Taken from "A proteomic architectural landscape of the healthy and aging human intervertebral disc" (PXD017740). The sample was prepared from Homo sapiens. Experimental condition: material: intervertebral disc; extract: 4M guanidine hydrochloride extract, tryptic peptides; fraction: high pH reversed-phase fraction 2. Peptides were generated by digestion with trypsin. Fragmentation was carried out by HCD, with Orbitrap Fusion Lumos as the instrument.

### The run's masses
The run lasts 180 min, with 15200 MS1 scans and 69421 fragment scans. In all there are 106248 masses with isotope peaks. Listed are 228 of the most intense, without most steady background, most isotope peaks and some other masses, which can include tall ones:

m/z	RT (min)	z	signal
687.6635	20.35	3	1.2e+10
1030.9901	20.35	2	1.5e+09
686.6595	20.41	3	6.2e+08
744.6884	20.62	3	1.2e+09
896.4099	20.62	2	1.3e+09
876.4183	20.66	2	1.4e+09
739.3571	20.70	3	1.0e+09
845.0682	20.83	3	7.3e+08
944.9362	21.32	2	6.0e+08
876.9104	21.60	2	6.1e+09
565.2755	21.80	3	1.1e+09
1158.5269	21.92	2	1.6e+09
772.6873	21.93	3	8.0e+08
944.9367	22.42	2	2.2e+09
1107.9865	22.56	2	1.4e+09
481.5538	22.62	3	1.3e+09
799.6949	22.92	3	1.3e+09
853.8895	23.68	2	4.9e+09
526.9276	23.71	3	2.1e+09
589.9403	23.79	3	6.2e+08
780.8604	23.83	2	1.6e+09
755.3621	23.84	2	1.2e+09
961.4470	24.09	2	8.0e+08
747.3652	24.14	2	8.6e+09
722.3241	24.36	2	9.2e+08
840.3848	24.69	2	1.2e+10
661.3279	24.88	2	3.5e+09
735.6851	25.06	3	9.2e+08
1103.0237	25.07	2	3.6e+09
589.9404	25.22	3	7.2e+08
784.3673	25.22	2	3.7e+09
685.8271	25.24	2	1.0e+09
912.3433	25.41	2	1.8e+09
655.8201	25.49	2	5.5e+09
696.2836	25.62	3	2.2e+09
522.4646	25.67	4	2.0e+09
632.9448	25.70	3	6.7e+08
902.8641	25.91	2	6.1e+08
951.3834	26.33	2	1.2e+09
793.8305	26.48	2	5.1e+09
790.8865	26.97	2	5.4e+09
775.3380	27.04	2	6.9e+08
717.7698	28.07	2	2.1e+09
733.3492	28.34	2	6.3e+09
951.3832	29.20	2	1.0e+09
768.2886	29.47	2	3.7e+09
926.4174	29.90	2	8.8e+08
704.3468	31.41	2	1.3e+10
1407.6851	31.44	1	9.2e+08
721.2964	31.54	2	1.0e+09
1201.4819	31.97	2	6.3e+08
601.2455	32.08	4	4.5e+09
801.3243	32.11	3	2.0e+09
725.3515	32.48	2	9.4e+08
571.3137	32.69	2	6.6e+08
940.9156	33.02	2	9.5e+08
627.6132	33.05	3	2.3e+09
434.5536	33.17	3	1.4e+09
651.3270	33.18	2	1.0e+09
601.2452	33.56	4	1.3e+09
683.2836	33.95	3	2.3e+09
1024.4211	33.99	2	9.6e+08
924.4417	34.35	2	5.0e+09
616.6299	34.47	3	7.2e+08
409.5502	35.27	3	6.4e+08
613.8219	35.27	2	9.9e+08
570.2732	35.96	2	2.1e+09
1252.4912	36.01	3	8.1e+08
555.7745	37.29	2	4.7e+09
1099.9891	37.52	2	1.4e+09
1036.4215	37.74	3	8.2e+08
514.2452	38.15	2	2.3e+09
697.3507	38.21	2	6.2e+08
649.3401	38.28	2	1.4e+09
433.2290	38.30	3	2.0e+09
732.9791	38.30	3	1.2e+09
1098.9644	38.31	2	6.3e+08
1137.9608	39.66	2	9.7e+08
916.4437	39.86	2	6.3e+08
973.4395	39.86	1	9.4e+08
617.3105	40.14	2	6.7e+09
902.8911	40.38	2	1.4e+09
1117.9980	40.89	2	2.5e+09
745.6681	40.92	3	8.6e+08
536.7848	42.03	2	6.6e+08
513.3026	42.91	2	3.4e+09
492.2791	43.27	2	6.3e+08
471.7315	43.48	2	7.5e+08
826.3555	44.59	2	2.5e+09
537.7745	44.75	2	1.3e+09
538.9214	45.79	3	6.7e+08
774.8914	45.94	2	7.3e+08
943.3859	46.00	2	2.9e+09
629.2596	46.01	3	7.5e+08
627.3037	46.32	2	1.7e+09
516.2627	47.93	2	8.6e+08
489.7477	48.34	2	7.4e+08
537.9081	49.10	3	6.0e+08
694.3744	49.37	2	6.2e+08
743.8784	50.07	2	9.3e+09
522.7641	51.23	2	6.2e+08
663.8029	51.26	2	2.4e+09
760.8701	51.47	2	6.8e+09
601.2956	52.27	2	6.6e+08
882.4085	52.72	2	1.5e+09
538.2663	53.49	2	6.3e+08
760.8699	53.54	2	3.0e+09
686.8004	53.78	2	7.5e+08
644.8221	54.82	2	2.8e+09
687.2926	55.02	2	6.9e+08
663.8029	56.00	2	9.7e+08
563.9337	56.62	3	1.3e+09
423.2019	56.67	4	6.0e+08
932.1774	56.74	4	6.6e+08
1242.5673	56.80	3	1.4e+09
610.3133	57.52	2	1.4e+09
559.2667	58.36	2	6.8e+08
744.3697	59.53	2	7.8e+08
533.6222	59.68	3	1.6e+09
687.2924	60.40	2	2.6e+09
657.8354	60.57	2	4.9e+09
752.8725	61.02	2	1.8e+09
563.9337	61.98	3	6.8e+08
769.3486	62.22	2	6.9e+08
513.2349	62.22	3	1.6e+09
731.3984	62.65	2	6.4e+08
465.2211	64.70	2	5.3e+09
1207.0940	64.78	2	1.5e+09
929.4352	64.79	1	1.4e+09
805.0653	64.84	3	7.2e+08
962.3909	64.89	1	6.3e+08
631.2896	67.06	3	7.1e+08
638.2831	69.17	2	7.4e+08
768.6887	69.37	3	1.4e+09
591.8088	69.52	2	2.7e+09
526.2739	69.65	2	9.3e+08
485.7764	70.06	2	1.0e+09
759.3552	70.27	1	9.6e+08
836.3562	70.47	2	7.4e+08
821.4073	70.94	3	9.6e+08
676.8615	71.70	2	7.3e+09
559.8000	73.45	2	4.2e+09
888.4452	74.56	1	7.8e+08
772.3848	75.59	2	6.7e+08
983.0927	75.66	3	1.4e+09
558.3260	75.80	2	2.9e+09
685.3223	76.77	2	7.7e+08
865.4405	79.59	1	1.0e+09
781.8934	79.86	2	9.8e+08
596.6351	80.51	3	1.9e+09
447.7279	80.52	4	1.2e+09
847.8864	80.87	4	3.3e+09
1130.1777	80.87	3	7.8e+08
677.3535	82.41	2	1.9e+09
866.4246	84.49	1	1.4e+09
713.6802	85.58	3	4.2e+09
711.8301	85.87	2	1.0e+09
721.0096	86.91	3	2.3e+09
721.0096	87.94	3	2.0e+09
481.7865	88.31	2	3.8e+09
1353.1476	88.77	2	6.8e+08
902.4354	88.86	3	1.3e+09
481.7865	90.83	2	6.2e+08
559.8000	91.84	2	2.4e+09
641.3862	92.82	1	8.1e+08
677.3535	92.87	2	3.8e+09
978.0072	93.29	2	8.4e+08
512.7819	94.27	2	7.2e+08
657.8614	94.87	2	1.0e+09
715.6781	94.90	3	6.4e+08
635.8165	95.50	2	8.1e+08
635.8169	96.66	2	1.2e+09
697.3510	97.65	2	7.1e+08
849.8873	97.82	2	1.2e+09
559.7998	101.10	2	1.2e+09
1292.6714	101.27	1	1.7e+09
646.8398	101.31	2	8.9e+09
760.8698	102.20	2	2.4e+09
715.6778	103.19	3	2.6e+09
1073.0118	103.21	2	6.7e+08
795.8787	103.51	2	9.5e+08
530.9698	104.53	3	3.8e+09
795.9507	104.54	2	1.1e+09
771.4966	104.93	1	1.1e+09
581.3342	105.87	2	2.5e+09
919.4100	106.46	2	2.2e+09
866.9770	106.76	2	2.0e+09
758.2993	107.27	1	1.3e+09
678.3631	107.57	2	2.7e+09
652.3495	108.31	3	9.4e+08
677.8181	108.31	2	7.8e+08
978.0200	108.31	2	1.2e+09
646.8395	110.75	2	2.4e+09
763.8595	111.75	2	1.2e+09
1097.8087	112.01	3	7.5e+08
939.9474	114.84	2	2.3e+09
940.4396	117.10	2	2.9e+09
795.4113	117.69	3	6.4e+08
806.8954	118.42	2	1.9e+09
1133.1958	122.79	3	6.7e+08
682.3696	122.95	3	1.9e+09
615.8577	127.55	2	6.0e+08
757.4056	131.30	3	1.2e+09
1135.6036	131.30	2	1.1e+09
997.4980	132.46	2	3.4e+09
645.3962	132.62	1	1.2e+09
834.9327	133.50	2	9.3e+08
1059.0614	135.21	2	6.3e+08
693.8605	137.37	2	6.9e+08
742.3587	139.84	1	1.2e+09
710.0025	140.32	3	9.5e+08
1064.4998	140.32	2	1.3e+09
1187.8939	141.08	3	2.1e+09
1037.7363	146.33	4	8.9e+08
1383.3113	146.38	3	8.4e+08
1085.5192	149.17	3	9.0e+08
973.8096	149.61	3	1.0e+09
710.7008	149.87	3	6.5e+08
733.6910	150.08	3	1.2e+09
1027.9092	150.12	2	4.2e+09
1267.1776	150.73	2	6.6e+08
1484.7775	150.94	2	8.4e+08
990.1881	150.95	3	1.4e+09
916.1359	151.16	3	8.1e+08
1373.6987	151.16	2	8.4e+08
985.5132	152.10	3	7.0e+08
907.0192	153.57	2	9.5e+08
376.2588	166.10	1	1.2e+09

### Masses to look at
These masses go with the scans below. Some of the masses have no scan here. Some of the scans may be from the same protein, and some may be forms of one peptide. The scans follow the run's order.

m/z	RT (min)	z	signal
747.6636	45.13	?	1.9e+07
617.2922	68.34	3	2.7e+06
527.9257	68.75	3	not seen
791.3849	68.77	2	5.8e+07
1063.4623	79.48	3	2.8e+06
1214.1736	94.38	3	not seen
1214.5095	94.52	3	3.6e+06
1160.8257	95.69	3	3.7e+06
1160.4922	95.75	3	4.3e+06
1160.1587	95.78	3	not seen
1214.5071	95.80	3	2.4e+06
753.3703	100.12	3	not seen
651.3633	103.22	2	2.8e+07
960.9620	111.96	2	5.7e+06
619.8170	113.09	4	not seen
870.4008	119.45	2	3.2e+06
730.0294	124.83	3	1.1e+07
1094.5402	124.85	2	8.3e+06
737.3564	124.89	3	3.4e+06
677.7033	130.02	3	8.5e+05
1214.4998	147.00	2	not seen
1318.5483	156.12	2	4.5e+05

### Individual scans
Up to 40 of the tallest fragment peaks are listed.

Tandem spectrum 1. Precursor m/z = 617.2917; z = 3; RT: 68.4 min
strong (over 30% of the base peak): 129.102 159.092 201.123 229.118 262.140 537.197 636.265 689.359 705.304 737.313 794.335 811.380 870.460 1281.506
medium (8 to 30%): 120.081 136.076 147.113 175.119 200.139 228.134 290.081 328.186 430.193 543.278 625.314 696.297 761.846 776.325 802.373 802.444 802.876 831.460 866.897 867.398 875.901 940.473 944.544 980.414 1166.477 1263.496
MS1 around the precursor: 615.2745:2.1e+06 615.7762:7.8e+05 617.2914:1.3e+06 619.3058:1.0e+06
Rank 1: VEVLKN[+0.9840]GEWGTVC[+57.0215]DDK
Match confidence: high, 99%
Source protein: Lysyl oxidase homolog 2 (LOXL2, Q9Y4K0)
Peaks accounted for: y1-H2O (129.10); y1 (147.11); imm(W) (159.09); a2 (201.12); b2 (229.12); y2 (262.14); b3 (328.19); internal KN[+0.9840]GE (430.19); y4 (537.20); y5 (636.27); y12-H2O^2 (696.30); y12^2 (705.30); y6 (737.31); y13^2 (761.85); y7-H2O (776.33); y7 (794.34); y14-H2O^2 (802.37); y14-H2O^2 iso1 (802.88); y14^2 (811.38); y15-H2O^2 (866.90); y15-H2O^2 iso1 (867.40); b8 (870.46); y15^2 (875.90); y8 (980.41); y10 (1166.48); y11-H2O (1263.50); y11 (1281.51)

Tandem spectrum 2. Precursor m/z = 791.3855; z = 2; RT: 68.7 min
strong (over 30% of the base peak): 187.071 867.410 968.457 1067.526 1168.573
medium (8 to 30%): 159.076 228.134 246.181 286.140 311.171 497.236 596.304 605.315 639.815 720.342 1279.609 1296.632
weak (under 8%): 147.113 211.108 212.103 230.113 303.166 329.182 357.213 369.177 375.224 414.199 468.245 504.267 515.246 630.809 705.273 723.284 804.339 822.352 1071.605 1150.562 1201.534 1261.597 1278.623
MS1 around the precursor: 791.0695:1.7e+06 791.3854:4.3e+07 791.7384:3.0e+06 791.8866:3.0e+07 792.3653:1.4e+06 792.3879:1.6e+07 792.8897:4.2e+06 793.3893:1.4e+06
Rank 1: GEVQTVTFDTEEVK
Match confidence: high, 99%
Source protein: Collagen alpha-1(XII) chain (COL12A1, Q99715)
Peaks accounted for: y1 (147.11); a2 (159.08); b2 (187.07); internal QT-H2O (212.10); internal VQ (228.13); internal QT (230.11); y2 (246.18); b3 (286.14); internal VQT-H2O (311.17); internal VQT (329.18); y3-H2O (357.21); y3 (375.22); b4 (414.20); b5-H2O (497.24); y4 (504.27); b5 (515.25); b6-H2O (596.30); y5 (605.32); y11-H2O^2 (639.82); y6 (720.34); y7 (867.41); y8 (968.46); y9 (1067.53); y10-H2O (1150.56); y10 (1168.57); y11-H2O (1278.62); y11-NH3 (1279.61); y11 (1296.63)

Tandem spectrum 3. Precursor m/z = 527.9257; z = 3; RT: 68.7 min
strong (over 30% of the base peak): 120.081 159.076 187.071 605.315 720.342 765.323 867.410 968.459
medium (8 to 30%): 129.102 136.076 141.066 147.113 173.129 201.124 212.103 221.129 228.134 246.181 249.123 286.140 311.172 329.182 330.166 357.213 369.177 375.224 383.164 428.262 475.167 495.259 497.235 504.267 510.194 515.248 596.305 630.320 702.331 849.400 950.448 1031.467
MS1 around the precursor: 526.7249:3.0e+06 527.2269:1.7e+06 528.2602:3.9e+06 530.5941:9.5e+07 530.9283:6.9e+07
The same neutral mass as scan 2, at another charge and at about the same time. Recurring here: that scan's y1, y2, y3, y4, y5, y6, y7 and y8.
Rank 1: GEVQTVTFDTEEVK
Match confidence: high, 99%
Source protein: Collagen alpha-1(XII) chain (COL12A1, Q99715)
Peaks accounted for: imm(F) (120.08); y1-H2O (129.10); y1 (147.11); a2 (159.08); internal TV-CO (173.13); b2 (187.07); internal TV (201.12); internal TF-CO (221.13); internal VQ (228.13); y2 (246.18); internal TF (249.12); b3 (286.14); internal VQT-H2O (311.17); internal VQT (329.18); y3-H2O (357.21); y3 (375.22); internal DTEE (475.17); b5-H2O (497.24); y4 (504.27); b5 (515.25); b6-H2O (596.31); y5 (605.32); y6-H2O (702.33); y6 (720.34); y7-H2O (849.40); y7 (867.41); y8-H2O (950.45); y8 (968.46)

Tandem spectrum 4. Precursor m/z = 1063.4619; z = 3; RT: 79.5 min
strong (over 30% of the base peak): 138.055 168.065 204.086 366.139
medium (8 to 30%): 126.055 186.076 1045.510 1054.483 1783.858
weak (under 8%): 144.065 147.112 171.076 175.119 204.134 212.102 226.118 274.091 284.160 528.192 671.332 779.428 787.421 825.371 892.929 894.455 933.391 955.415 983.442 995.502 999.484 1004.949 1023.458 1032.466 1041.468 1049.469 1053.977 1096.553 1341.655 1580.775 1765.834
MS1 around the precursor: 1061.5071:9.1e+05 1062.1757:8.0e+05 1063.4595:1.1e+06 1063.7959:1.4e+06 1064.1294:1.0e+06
Rank 1: EAGNITTDGYEILGK with an N-glycan of about 1607 Da, composition not settled, taking the precursor as the M+1 isotope peak
Match confidence: fairly high, 90%
Source protein: Collagen alpha-1(XII) chain (COL12A1, Q99715)
Peaks accounted for: ox HexNAc fragment (138.06); ox HexNAc fragment (144.07); y1 (147.11); ox HexNAc-2H2O (168.07); ox HexNAc-H2O (186.08); ox HexNAc (204.09); y2 (204.13); ox HexHexNAc (366.14); ox Hex2HexNAc (528.19); y7 (779.43); y8 (894.46); y9 (995.50); y10 (1096.55); Y0 (1580.78); Y1 (1783.86)

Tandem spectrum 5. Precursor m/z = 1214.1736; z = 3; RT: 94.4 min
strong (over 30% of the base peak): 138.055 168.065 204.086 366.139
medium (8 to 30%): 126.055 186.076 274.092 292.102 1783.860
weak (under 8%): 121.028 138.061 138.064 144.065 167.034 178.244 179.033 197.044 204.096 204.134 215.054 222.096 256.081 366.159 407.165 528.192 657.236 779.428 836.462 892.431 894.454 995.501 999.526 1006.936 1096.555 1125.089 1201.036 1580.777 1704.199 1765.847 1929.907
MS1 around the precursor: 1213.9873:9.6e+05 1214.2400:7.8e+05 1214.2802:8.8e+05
Rank 1: EAGN[+2059.7349]ITTDGYEILGK
Match confidence: fairly high, 90%
Source protein: Collagen alpha-1(XII) chain (COL12A1, Q99715)
Peaks accounted for: ox HexNAc fragment (138.06); ox HexNAc fragment (144.07); ox HexNAc-2H2O (168.07); ox HexNAc-H2O (186.08); ox HexNAc (204.09); y2 (204.13); ox NeuAc-H2O (274.09); ox NeuAc (292.10); ox HexHexNAc (366.14); ox Hex2HexNAc (528.19); ox HexHexNAcNeuAc (657.24); y7 (779.43); Y1^2 (892.43); y8 (894.45); y9 (995.50); y10 (1096.56); Y0 (1580.78); Y1 (1783.86); Y1+Fuc (1929.91)

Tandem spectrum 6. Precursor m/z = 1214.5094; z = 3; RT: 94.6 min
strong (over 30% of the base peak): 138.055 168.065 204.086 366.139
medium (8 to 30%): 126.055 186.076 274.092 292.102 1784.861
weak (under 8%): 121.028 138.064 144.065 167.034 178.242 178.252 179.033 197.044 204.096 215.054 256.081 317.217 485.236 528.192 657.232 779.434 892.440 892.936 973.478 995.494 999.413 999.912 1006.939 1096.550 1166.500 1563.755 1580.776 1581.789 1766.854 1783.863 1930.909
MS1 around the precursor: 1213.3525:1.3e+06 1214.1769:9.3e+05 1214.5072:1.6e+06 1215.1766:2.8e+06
Rank 1: EAGNITTDGYEILGK plus an N-glycan near 2061 Da; its composition is open
Match confidence: fairly high, 90%
Source protein: Collagen alpha-1(XII) chain (COL12A1, Q99715)
Peaks accounted for: ox HexNAc fragment (138.06); ox HexNAc fragment (144.07); ox HexNAc-2H2O (168.07); ox HexNAc-H2O (186.08); ox HexNAc (204.09); y3 (317.22); ox HexHexNAc (366.14); b5 (485.24); ox Hex2HexNAc (528.19); y7 (779.43); Y1^2 (892.44); Y1^2 iso1 (892.94); y9 (995.49); y10 (1096.55); Y0 (1580.78); Y0 iso1 (1581.79); Y1 (1783.86); Y1 iso1 (1784.86)

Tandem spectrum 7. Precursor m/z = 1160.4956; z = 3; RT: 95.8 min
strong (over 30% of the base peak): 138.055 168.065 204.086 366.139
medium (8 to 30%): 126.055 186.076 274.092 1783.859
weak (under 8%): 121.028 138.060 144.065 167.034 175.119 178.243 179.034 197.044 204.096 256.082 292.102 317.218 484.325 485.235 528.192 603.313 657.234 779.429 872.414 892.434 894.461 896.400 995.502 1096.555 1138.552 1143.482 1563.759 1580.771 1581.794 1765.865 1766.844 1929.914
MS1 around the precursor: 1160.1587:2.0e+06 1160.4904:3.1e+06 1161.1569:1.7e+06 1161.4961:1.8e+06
Rank 1: EAGN[+1897.6821]ITTDGYEILGK as its M+1 isotope
Match confidence: fairly high, 90%
Source protein: Collagen alpha-1(XII) chain (COL12A1, Q99715)
Peaks accounted for: ox HexNAc fragment (138.06); ox HexNAc fragment (144.07); ox HexNAc-2H2O (168.07); ox HexNAc-H2O (186.08); ox HexNAc (204.09); ox NeuAc-H2O (274.09); ox NeuAc (292.10); y3 (317.22); ox HexHexNAc (366.14); b5 (485.24); ox Hex2HexNAc (528.19); ox HexHexNAcNeuAc (657.23); y7 (779.43); Y1^2 (892.43); y8 (894.46); y9 (995.50); y10 (1096.56); Y0 (1580.77); Y1 (1783.86); Y1+Fuc (1929.91)

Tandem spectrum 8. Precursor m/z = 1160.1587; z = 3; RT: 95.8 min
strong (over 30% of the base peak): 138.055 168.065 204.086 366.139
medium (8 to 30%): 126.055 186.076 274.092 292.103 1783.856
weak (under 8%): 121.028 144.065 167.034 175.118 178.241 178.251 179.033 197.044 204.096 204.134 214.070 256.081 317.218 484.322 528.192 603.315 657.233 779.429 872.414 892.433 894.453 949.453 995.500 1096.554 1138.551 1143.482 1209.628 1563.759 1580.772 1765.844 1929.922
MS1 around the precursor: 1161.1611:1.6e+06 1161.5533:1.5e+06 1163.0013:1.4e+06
Rank 1: EAGN[+1897.6821]ITTDGYEILGK
Match confidence: fairly high, 90%
Source protein: Collagen alpha-1(XII) chain (COL12A1, Q99715)
Peaks accounted for: ox HexNAc fragment (138.06); ox HexNAc fragment (144.07); ox HexNAc-2H2O (168.07); ox HexNAc-H2O (186.08); ox HexNAc (204.09); y2 (204.13); ox NeuAc-H2O (274.09); ox NeuAc (292.10); y3 (317.22); ox HexHexNAc (366.14); ox Hex2HexNAc (528.19); ox HexHexNAcNeuAc (657.23); y7 (779.43); Y1^2 (892.43); y8 (894.45); y9 (995.50); y10 (1096.55); y11 (1209.63); Y0 (1580.77); Y1 (1783.86); Y1+Fuc (1929.92)

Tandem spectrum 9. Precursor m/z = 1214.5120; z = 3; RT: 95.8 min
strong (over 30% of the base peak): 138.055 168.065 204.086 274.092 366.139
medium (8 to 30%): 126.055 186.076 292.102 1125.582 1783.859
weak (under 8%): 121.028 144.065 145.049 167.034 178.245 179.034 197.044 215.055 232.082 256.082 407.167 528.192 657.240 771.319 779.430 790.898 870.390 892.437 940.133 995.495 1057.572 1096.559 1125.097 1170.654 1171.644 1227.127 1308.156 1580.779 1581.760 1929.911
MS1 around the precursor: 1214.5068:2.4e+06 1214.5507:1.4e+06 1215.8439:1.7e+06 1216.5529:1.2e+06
Rank 1: EAGN[+2059.7349]ITTDGYEILGK as its M+1 isotope
Match confidence: fairly high, 90%
Source protein: Collagen alpha-1(XII) chain (COL12A1, Q99715)
Peaks accounted for: ox HexNAc fragment (138.06); ox HexNAc fragment (144.07); ox HexNAc-2H2O (168.07); ox HexNAc-H2O (186.08); ox HexNAc (204.09); ox NeuAc-H2O (274.09); ox NeuAc (292.10); ox HexHexNAc (366.14); ox Hex2HexNAc (528.19); ox HexHexNAcNeuAc (657.24); y7 (779.43); Y0^2 (790.90); Y1^2 (892.44); y9 (995.50); y10 (1096.56); Y0 (1580.78); Y1 (1783.86); Y1+Fuc (1929.91)

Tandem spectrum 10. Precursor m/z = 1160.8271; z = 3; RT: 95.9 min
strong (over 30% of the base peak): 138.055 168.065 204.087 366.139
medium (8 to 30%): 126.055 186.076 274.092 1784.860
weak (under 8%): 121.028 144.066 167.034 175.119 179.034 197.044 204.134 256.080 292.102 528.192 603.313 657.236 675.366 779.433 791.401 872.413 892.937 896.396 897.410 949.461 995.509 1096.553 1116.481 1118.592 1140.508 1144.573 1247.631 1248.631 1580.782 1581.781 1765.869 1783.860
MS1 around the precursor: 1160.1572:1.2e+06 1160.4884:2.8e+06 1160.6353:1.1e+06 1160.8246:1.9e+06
Rank 1: EAGNITTDGYEILGK carrying about 1899 Da of N-glycan of unsettled composition, taking the precursor as the M+1 isotope peak
Match confidence: fairly high, 90%
Source protein: Collagen alpha-1(XII) chain (COL12A1, Q99715)
Peaks accounted for: ox HexNAc fragment (138.06); ox HexNAc fragment (144.07); ox HexNAc-2H2O (168.07); ox HexNAc-H2O (186.08); ox HexNAc (204.09); y2 (204.13); ox HexHexNAc (366.14); ox Hex2HexNAc (528.19); y7 (779.43); y9 (995.51); y10 (1096.55); Y0 (1580.78); Y0 iso1 (1581.78); Y1 (1783.86); Y1 iso1 (1784.86)

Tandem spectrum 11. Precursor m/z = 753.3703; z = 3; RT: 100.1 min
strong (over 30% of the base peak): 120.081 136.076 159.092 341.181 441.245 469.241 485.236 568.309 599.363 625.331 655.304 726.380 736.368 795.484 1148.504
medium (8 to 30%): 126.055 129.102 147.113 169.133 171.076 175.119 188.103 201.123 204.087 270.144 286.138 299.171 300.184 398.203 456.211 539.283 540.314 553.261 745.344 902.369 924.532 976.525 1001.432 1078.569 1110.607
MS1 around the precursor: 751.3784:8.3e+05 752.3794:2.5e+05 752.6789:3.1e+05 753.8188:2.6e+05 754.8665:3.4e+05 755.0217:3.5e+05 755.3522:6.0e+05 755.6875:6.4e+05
Rank 1: DVTHSTM[+15.9949]NVFWEPVPGK[+43.0058]VR
Match confidence: very low, 35%
Source protein: Collagen alpha-1(XII) chain (COL12A1, Q99715), if the peptide is right
Peaks accounted for: imm(F) (120.08); imm(W) (159.09); y1 (175.12); y5^2 (300.18); y5 (599.36); y7 (795.48); b8 (902.37); y8 (924.53); b9 (1001.43); y9 (1110.61); b10 (1148.50)

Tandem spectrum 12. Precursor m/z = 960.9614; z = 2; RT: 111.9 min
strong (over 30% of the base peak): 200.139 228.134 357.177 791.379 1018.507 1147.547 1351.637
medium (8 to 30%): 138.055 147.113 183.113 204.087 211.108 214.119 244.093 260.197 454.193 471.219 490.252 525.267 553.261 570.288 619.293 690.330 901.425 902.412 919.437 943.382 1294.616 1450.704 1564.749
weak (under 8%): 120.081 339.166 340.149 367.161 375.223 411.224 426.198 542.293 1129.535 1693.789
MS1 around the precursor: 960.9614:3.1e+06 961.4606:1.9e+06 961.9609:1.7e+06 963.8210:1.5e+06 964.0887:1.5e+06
Rank 1: NLENVGFEVQTAEDDLK
Match confidence: high, 99%
Source protein: Complement component C6 (C6, P13671)
Peaks accounted for: imm(F) (120.08); y1 (147.11); a2 (200.14); b2-NH3 (211.11); internal NV (214.12); b2 (228.13); internal EN (244.09); y2 (260.20); b3-H2O (339.17); b3-NH3 (340.15); b3 (357.18); y3 (375.22); b4-NH3 (454.19); b4 (471.22); y4 (490.25); a5 (542.29); b5-NH3 (553.26); b5 (570.29); y5 (619.29); y6 (690.33); y7 (791.38); y8-H2O (901.43); y8-NH3 (902.41); y8 (919.44); y9 (1018.51); y10-H2O (1129.54); y10 (1147.55); y11 (1294.62); y12 (1351.64); y13 (1450.70); y14 (1564.75); y15 (1693.79)

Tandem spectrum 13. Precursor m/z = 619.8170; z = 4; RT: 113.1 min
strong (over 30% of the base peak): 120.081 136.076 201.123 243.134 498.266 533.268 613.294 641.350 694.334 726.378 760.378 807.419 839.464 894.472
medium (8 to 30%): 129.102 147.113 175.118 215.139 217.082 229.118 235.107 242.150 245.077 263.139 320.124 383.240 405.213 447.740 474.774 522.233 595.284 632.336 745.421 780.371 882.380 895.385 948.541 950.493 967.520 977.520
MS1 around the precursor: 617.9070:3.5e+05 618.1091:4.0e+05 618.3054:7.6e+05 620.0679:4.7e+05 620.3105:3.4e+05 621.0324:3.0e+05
Rank 1: LFHTNFYDTVGTIQLIN[+0.9840]DHVK
Match confidence: fairly high, 90%
Source protein: Kallistatin (SERPINA4, P29622)
Peaks accounted for: imm(F) (120.08); y1-H2O (129.10); imm(Y) (136.08); y1 (147.11); internal TV (201.12); internal TI (215.14); internal DT (217.08); internal IN[+0.9840] (229.12); internal IQ (242.15); y3 (383.24); y4 (498.27); y5-H2O (595.28); y5 (613.29); y6 (726.38); b6 (760.38); y7 (839.46); y8-NH3 (950.49); y8 (967.52)

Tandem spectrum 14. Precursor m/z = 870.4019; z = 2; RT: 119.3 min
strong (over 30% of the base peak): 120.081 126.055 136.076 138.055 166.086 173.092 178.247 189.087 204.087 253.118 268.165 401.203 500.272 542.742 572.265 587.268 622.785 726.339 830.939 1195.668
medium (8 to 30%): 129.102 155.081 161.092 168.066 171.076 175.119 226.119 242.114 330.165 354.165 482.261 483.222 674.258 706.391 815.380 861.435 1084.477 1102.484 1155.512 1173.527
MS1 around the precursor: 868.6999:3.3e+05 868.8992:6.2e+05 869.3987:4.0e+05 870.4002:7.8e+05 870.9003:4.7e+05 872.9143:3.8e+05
Rank 1: ATLDVDEAGTEAAAATSF
Match confidence: high, 99%
Source protein: Kallistatin (SERPINA4, P29622)
Peaks accounted for: imm(F) (120.08); b2-H2O (155.08); internal TS-CO (161.09); y1 (166.09); internal TS-H2O (171.08); b2 (173.09); internal TS (189.09); y2 (253.12); b3-H2O (268.17); internal TLD (330.17); y3 (354.17); b4 (401.20); b5-H2O (482.26); b5 (500.27); b8 (815.38); b11-H2O (1084.48); b11 (1102.48); b12-H2O (1155.51); b12 (1173.53)

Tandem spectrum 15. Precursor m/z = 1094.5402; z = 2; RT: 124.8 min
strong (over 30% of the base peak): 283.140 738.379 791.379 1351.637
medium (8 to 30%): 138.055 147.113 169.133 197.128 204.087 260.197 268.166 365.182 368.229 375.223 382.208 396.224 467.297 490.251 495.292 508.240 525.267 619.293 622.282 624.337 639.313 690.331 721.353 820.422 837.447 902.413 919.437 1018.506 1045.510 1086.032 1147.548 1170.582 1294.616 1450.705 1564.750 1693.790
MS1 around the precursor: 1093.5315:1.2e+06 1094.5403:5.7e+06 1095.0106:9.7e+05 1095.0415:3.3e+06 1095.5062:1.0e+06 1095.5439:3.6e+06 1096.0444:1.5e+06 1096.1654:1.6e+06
Relative to scan 12, this peptide measures about 267.16 Da heavier. The peaks in common include scan 12's y8, y9, y10, y11, y12, y13, y14 and y15. Moved by the same mass: that scan's b2 to 495.29 (b5 here), b3 to 624.34 (b6 here), b4 to 738.38 (b7 here), b5 to 837.45 (b8 here).
Rank 1: VPANLENVGFEVQTAEDDLK
Match confidence: high, 99%
Source protein: Complement component C6 (C6, P13671)
Peaks accounted for: y1 (147.11); a2 (169.13); b2 (197.13); y2 (260.20); b3 (268.17); internal PAN (283.14); b4-NH3 (365.18); y3 (375.22); b4 (382.21); internal PANL (396.22); a5 (467.30); y4 (490.25); b5 (495.29); internal PANLE (525.27); y5 (619.29); b6 (624.34); internal PANLEN (639.31); y6 (690.33); b7-NH3 (721.35); b7 (738.38); y7 (791.38); b8-NH3 (820.42); b8 (837.45); y8-NH3 (902.41); y8 (919.44); y9 (1018.51); prec-NH3^2 (1086.03); y10 (1147.55); b11 (1170.58); y11 (1294.62); y12 (1351.64); y13 (1450.71); y14 (1564.75); y15 (1693.79)

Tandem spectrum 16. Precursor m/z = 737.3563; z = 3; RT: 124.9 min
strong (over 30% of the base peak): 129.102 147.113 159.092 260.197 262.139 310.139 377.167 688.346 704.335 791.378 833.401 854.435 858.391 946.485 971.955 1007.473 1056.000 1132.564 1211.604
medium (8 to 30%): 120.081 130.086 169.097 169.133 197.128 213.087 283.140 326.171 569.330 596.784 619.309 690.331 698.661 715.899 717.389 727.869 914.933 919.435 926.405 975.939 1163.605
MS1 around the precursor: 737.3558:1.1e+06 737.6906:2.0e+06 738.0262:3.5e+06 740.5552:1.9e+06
Against scan 15, the neutral mass is about 21.98 Da heavier. Recurring here: scan 15's b2, y1, y2, y6, y7 and y8.
Rank 1: VPANLENVGFEVQTAEDDLK plus a sodium ion in place of a proton (+21.982 Da), site not determined
Match confidence: fairly high, 90%
Source protein: Complement component C6 (C6, P13671)
Peaks accounted for: imm(F) (120.08); y1-H2O (129.10); y1-NH3 (130.09); y1 (147.11); a2 (169.13); b2 (197.13); y2 (260.20); internal PAN (283.14); y6 (690.33); y19^3 (704.34); y7 (791.38); y15^2 (858.39); y16^2 (914.93); y8 (919.44); y17^2 (971.96); y18^2 (1007.47); y19^2 (1056.00)

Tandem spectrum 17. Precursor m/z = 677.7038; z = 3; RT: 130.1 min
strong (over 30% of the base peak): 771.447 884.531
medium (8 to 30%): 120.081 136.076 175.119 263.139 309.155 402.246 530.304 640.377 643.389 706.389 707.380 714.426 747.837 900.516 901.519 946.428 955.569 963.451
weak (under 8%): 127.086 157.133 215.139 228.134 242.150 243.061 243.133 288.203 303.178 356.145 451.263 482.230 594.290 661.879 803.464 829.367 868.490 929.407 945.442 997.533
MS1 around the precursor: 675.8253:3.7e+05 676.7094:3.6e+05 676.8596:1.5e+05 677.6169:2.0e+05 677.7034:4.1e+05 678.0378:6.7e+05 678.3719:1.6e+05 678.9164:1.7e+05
Rank 1: LNTYNDK[+43.0058]ALALGALQNIR
Match confidence: fairly high, 85%
Source protein: Collagen alpha-1(XII) chain (COL12A1, Q99715)
Peaks accounted for: imm(Y) (136.08); y1 (175.12); b2 (228.13); internal LQ (242.15); y2 (288.20); y3 (402.25); b8^2 (482.23); y4 (530.30); y5 (643.39); y6 (714.43); y7 (771.45); y8 (884.53); b8-H2O (945.44); b8-NH3 (946.43); y9 (955.57); b8 (963.45)

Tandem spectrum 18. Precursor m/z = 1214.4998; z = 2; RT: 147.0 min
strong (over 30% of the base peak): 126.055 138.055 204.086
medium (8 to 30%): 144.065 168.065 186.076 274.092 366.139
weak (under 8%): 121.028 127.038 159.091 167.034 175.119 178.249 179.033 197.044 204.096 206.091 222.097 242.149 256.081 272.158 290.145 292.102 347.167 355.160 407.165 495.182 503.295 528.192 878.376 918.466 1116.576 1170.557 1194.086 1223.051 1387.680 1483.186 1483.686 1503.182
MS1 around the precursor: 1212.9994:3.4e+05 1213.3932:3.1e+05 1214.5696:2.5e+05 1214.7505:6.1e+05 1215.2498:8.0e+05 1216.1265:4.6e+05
Rank 1: unidentified

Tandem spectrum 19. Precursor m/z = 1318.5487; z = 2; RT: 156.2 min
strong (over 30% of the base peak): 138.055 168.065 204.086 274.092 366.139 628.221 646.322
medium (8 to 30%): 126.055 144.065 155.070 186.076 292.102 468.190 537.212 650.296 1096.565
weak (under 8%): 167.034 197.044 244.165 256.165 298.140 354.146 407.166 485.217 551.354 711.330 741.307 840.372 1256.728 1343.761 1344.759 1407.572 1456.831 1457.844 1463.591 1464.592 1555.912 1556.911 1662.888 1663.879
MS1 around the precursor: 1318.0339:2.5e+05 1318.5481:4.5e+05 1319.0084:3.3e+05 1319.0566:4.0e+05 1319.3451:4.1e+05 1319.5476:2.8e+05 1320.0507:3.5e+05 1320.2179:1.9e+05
Rank 1: C[+39.9949]PINC[+57.0215]LLGDFGPWSDC[+57.0215]DPC[+57.0215]IEK
Match confidence: low, 40%
Source protein: Complement component C6 (C6, P13671), if the peptide is right
Peaks accounted for: b3 (354.15); b4 (468.19); b5 (628.22); y5 (646.32); b6 (741.31); y12 (1463.59); y12 iso1 (1464.59)

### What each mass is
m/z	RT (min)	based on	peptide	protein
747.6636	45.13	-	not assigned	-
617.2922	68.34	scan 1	VEVLKN[+0.9840]GEWGTVC[+57.0215]DDK	LOXL2
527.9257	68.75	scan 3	GEVQTVTFDTEEVK	COL12A1
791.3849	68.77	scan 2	GEVQTVTFDTEEVK	COL12A1
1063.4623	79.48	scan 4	EAGNITTDGYEILGK with an N-glycan of about 1607 Da, composition not settled, taking the precursor as the M+1 isotope peak	COL12A1
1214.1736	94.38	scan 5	EAGN[+2059.7349]ITTDGYEILGK	COL12A1
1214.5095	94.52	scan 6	EAGNITTDGYEILGK carrying about 2061 Da of N-glycan of unsettled composition	COL12A1
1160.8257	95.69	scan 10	EAGNITTDGYEILGK plus an N-glycan near 1899 Da; its composition is open, taking the precursor as the M+1 isotope peak	COL12A1
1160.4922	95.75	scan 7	EAGN[+1897.6821]ITTDGYEILGK as its M+1 isotope	COL12A1
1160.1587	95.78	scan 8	EAGN[+1897.6821]ITTDGYEILGK	COL12A1
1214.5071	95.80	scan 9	EAGN[+2059.7349]ITTDGYEILGK as its M+1 isotope	COL12A1
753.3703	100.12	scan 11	DVTHSTM[+15.9949]NVFWEPVPGK[+43.0058]VR (only a guess)	COL12A1, if the peptide is right
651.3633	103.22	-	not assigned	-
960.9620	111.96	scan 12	NLENVGFEVQTAEDDLK	C6
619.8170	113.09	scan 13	LFHTNFYDTVGTIQLIN[+0.9840]DHVK	SERPINA4
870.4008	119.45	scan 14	ATLDVDEAGTEAAAATSF	SERPINA4
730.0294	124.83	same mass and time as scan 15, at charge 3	VPANLENVGFEVQTAEDDLK	C6
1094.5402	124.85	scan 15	VPANLENVGFEVQTAEDDLK	C6
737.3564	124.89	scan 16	VPANLENVGFEVQTAEDDLK plus a sodium ion in place of a proton (+21.982 Da), site not determined	C6
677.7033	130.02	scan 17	LNTYNDK[+43.0058]ALALGALQNIR	COL12A1
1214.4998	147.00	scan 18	not assigned	-
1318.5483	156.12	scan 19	C[+39.9949]PINC[+57.0215]LLGDFGPWSDC[+57.0215]DPC[+57.0215]IEK (only a guess)	C6, if the peptide is right

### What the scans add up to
- Scans 2, 3, 4, 5, 6, 7, 8, 9, 10 and 17: 3 peptides of Collagen alpha-1(XII) chain (COL12A1, Q99715). These scans cover residues 2378-2395, 2628-2641 and 2676-2690 of its 3063 residues. Scan 11 may belong here too.
- Scans 12, 15 and 16: 2 peptides of Complement component C6 (C6, P13671). These scans cover residues 232-251 of its 934 residues. Scan 19 may belong here too.
- Scans 13 and 14: 2 peptides of Kallistatin (SERPINA4, P29622). These scans cover residues 167-187 and 366-383 of its 427 residues.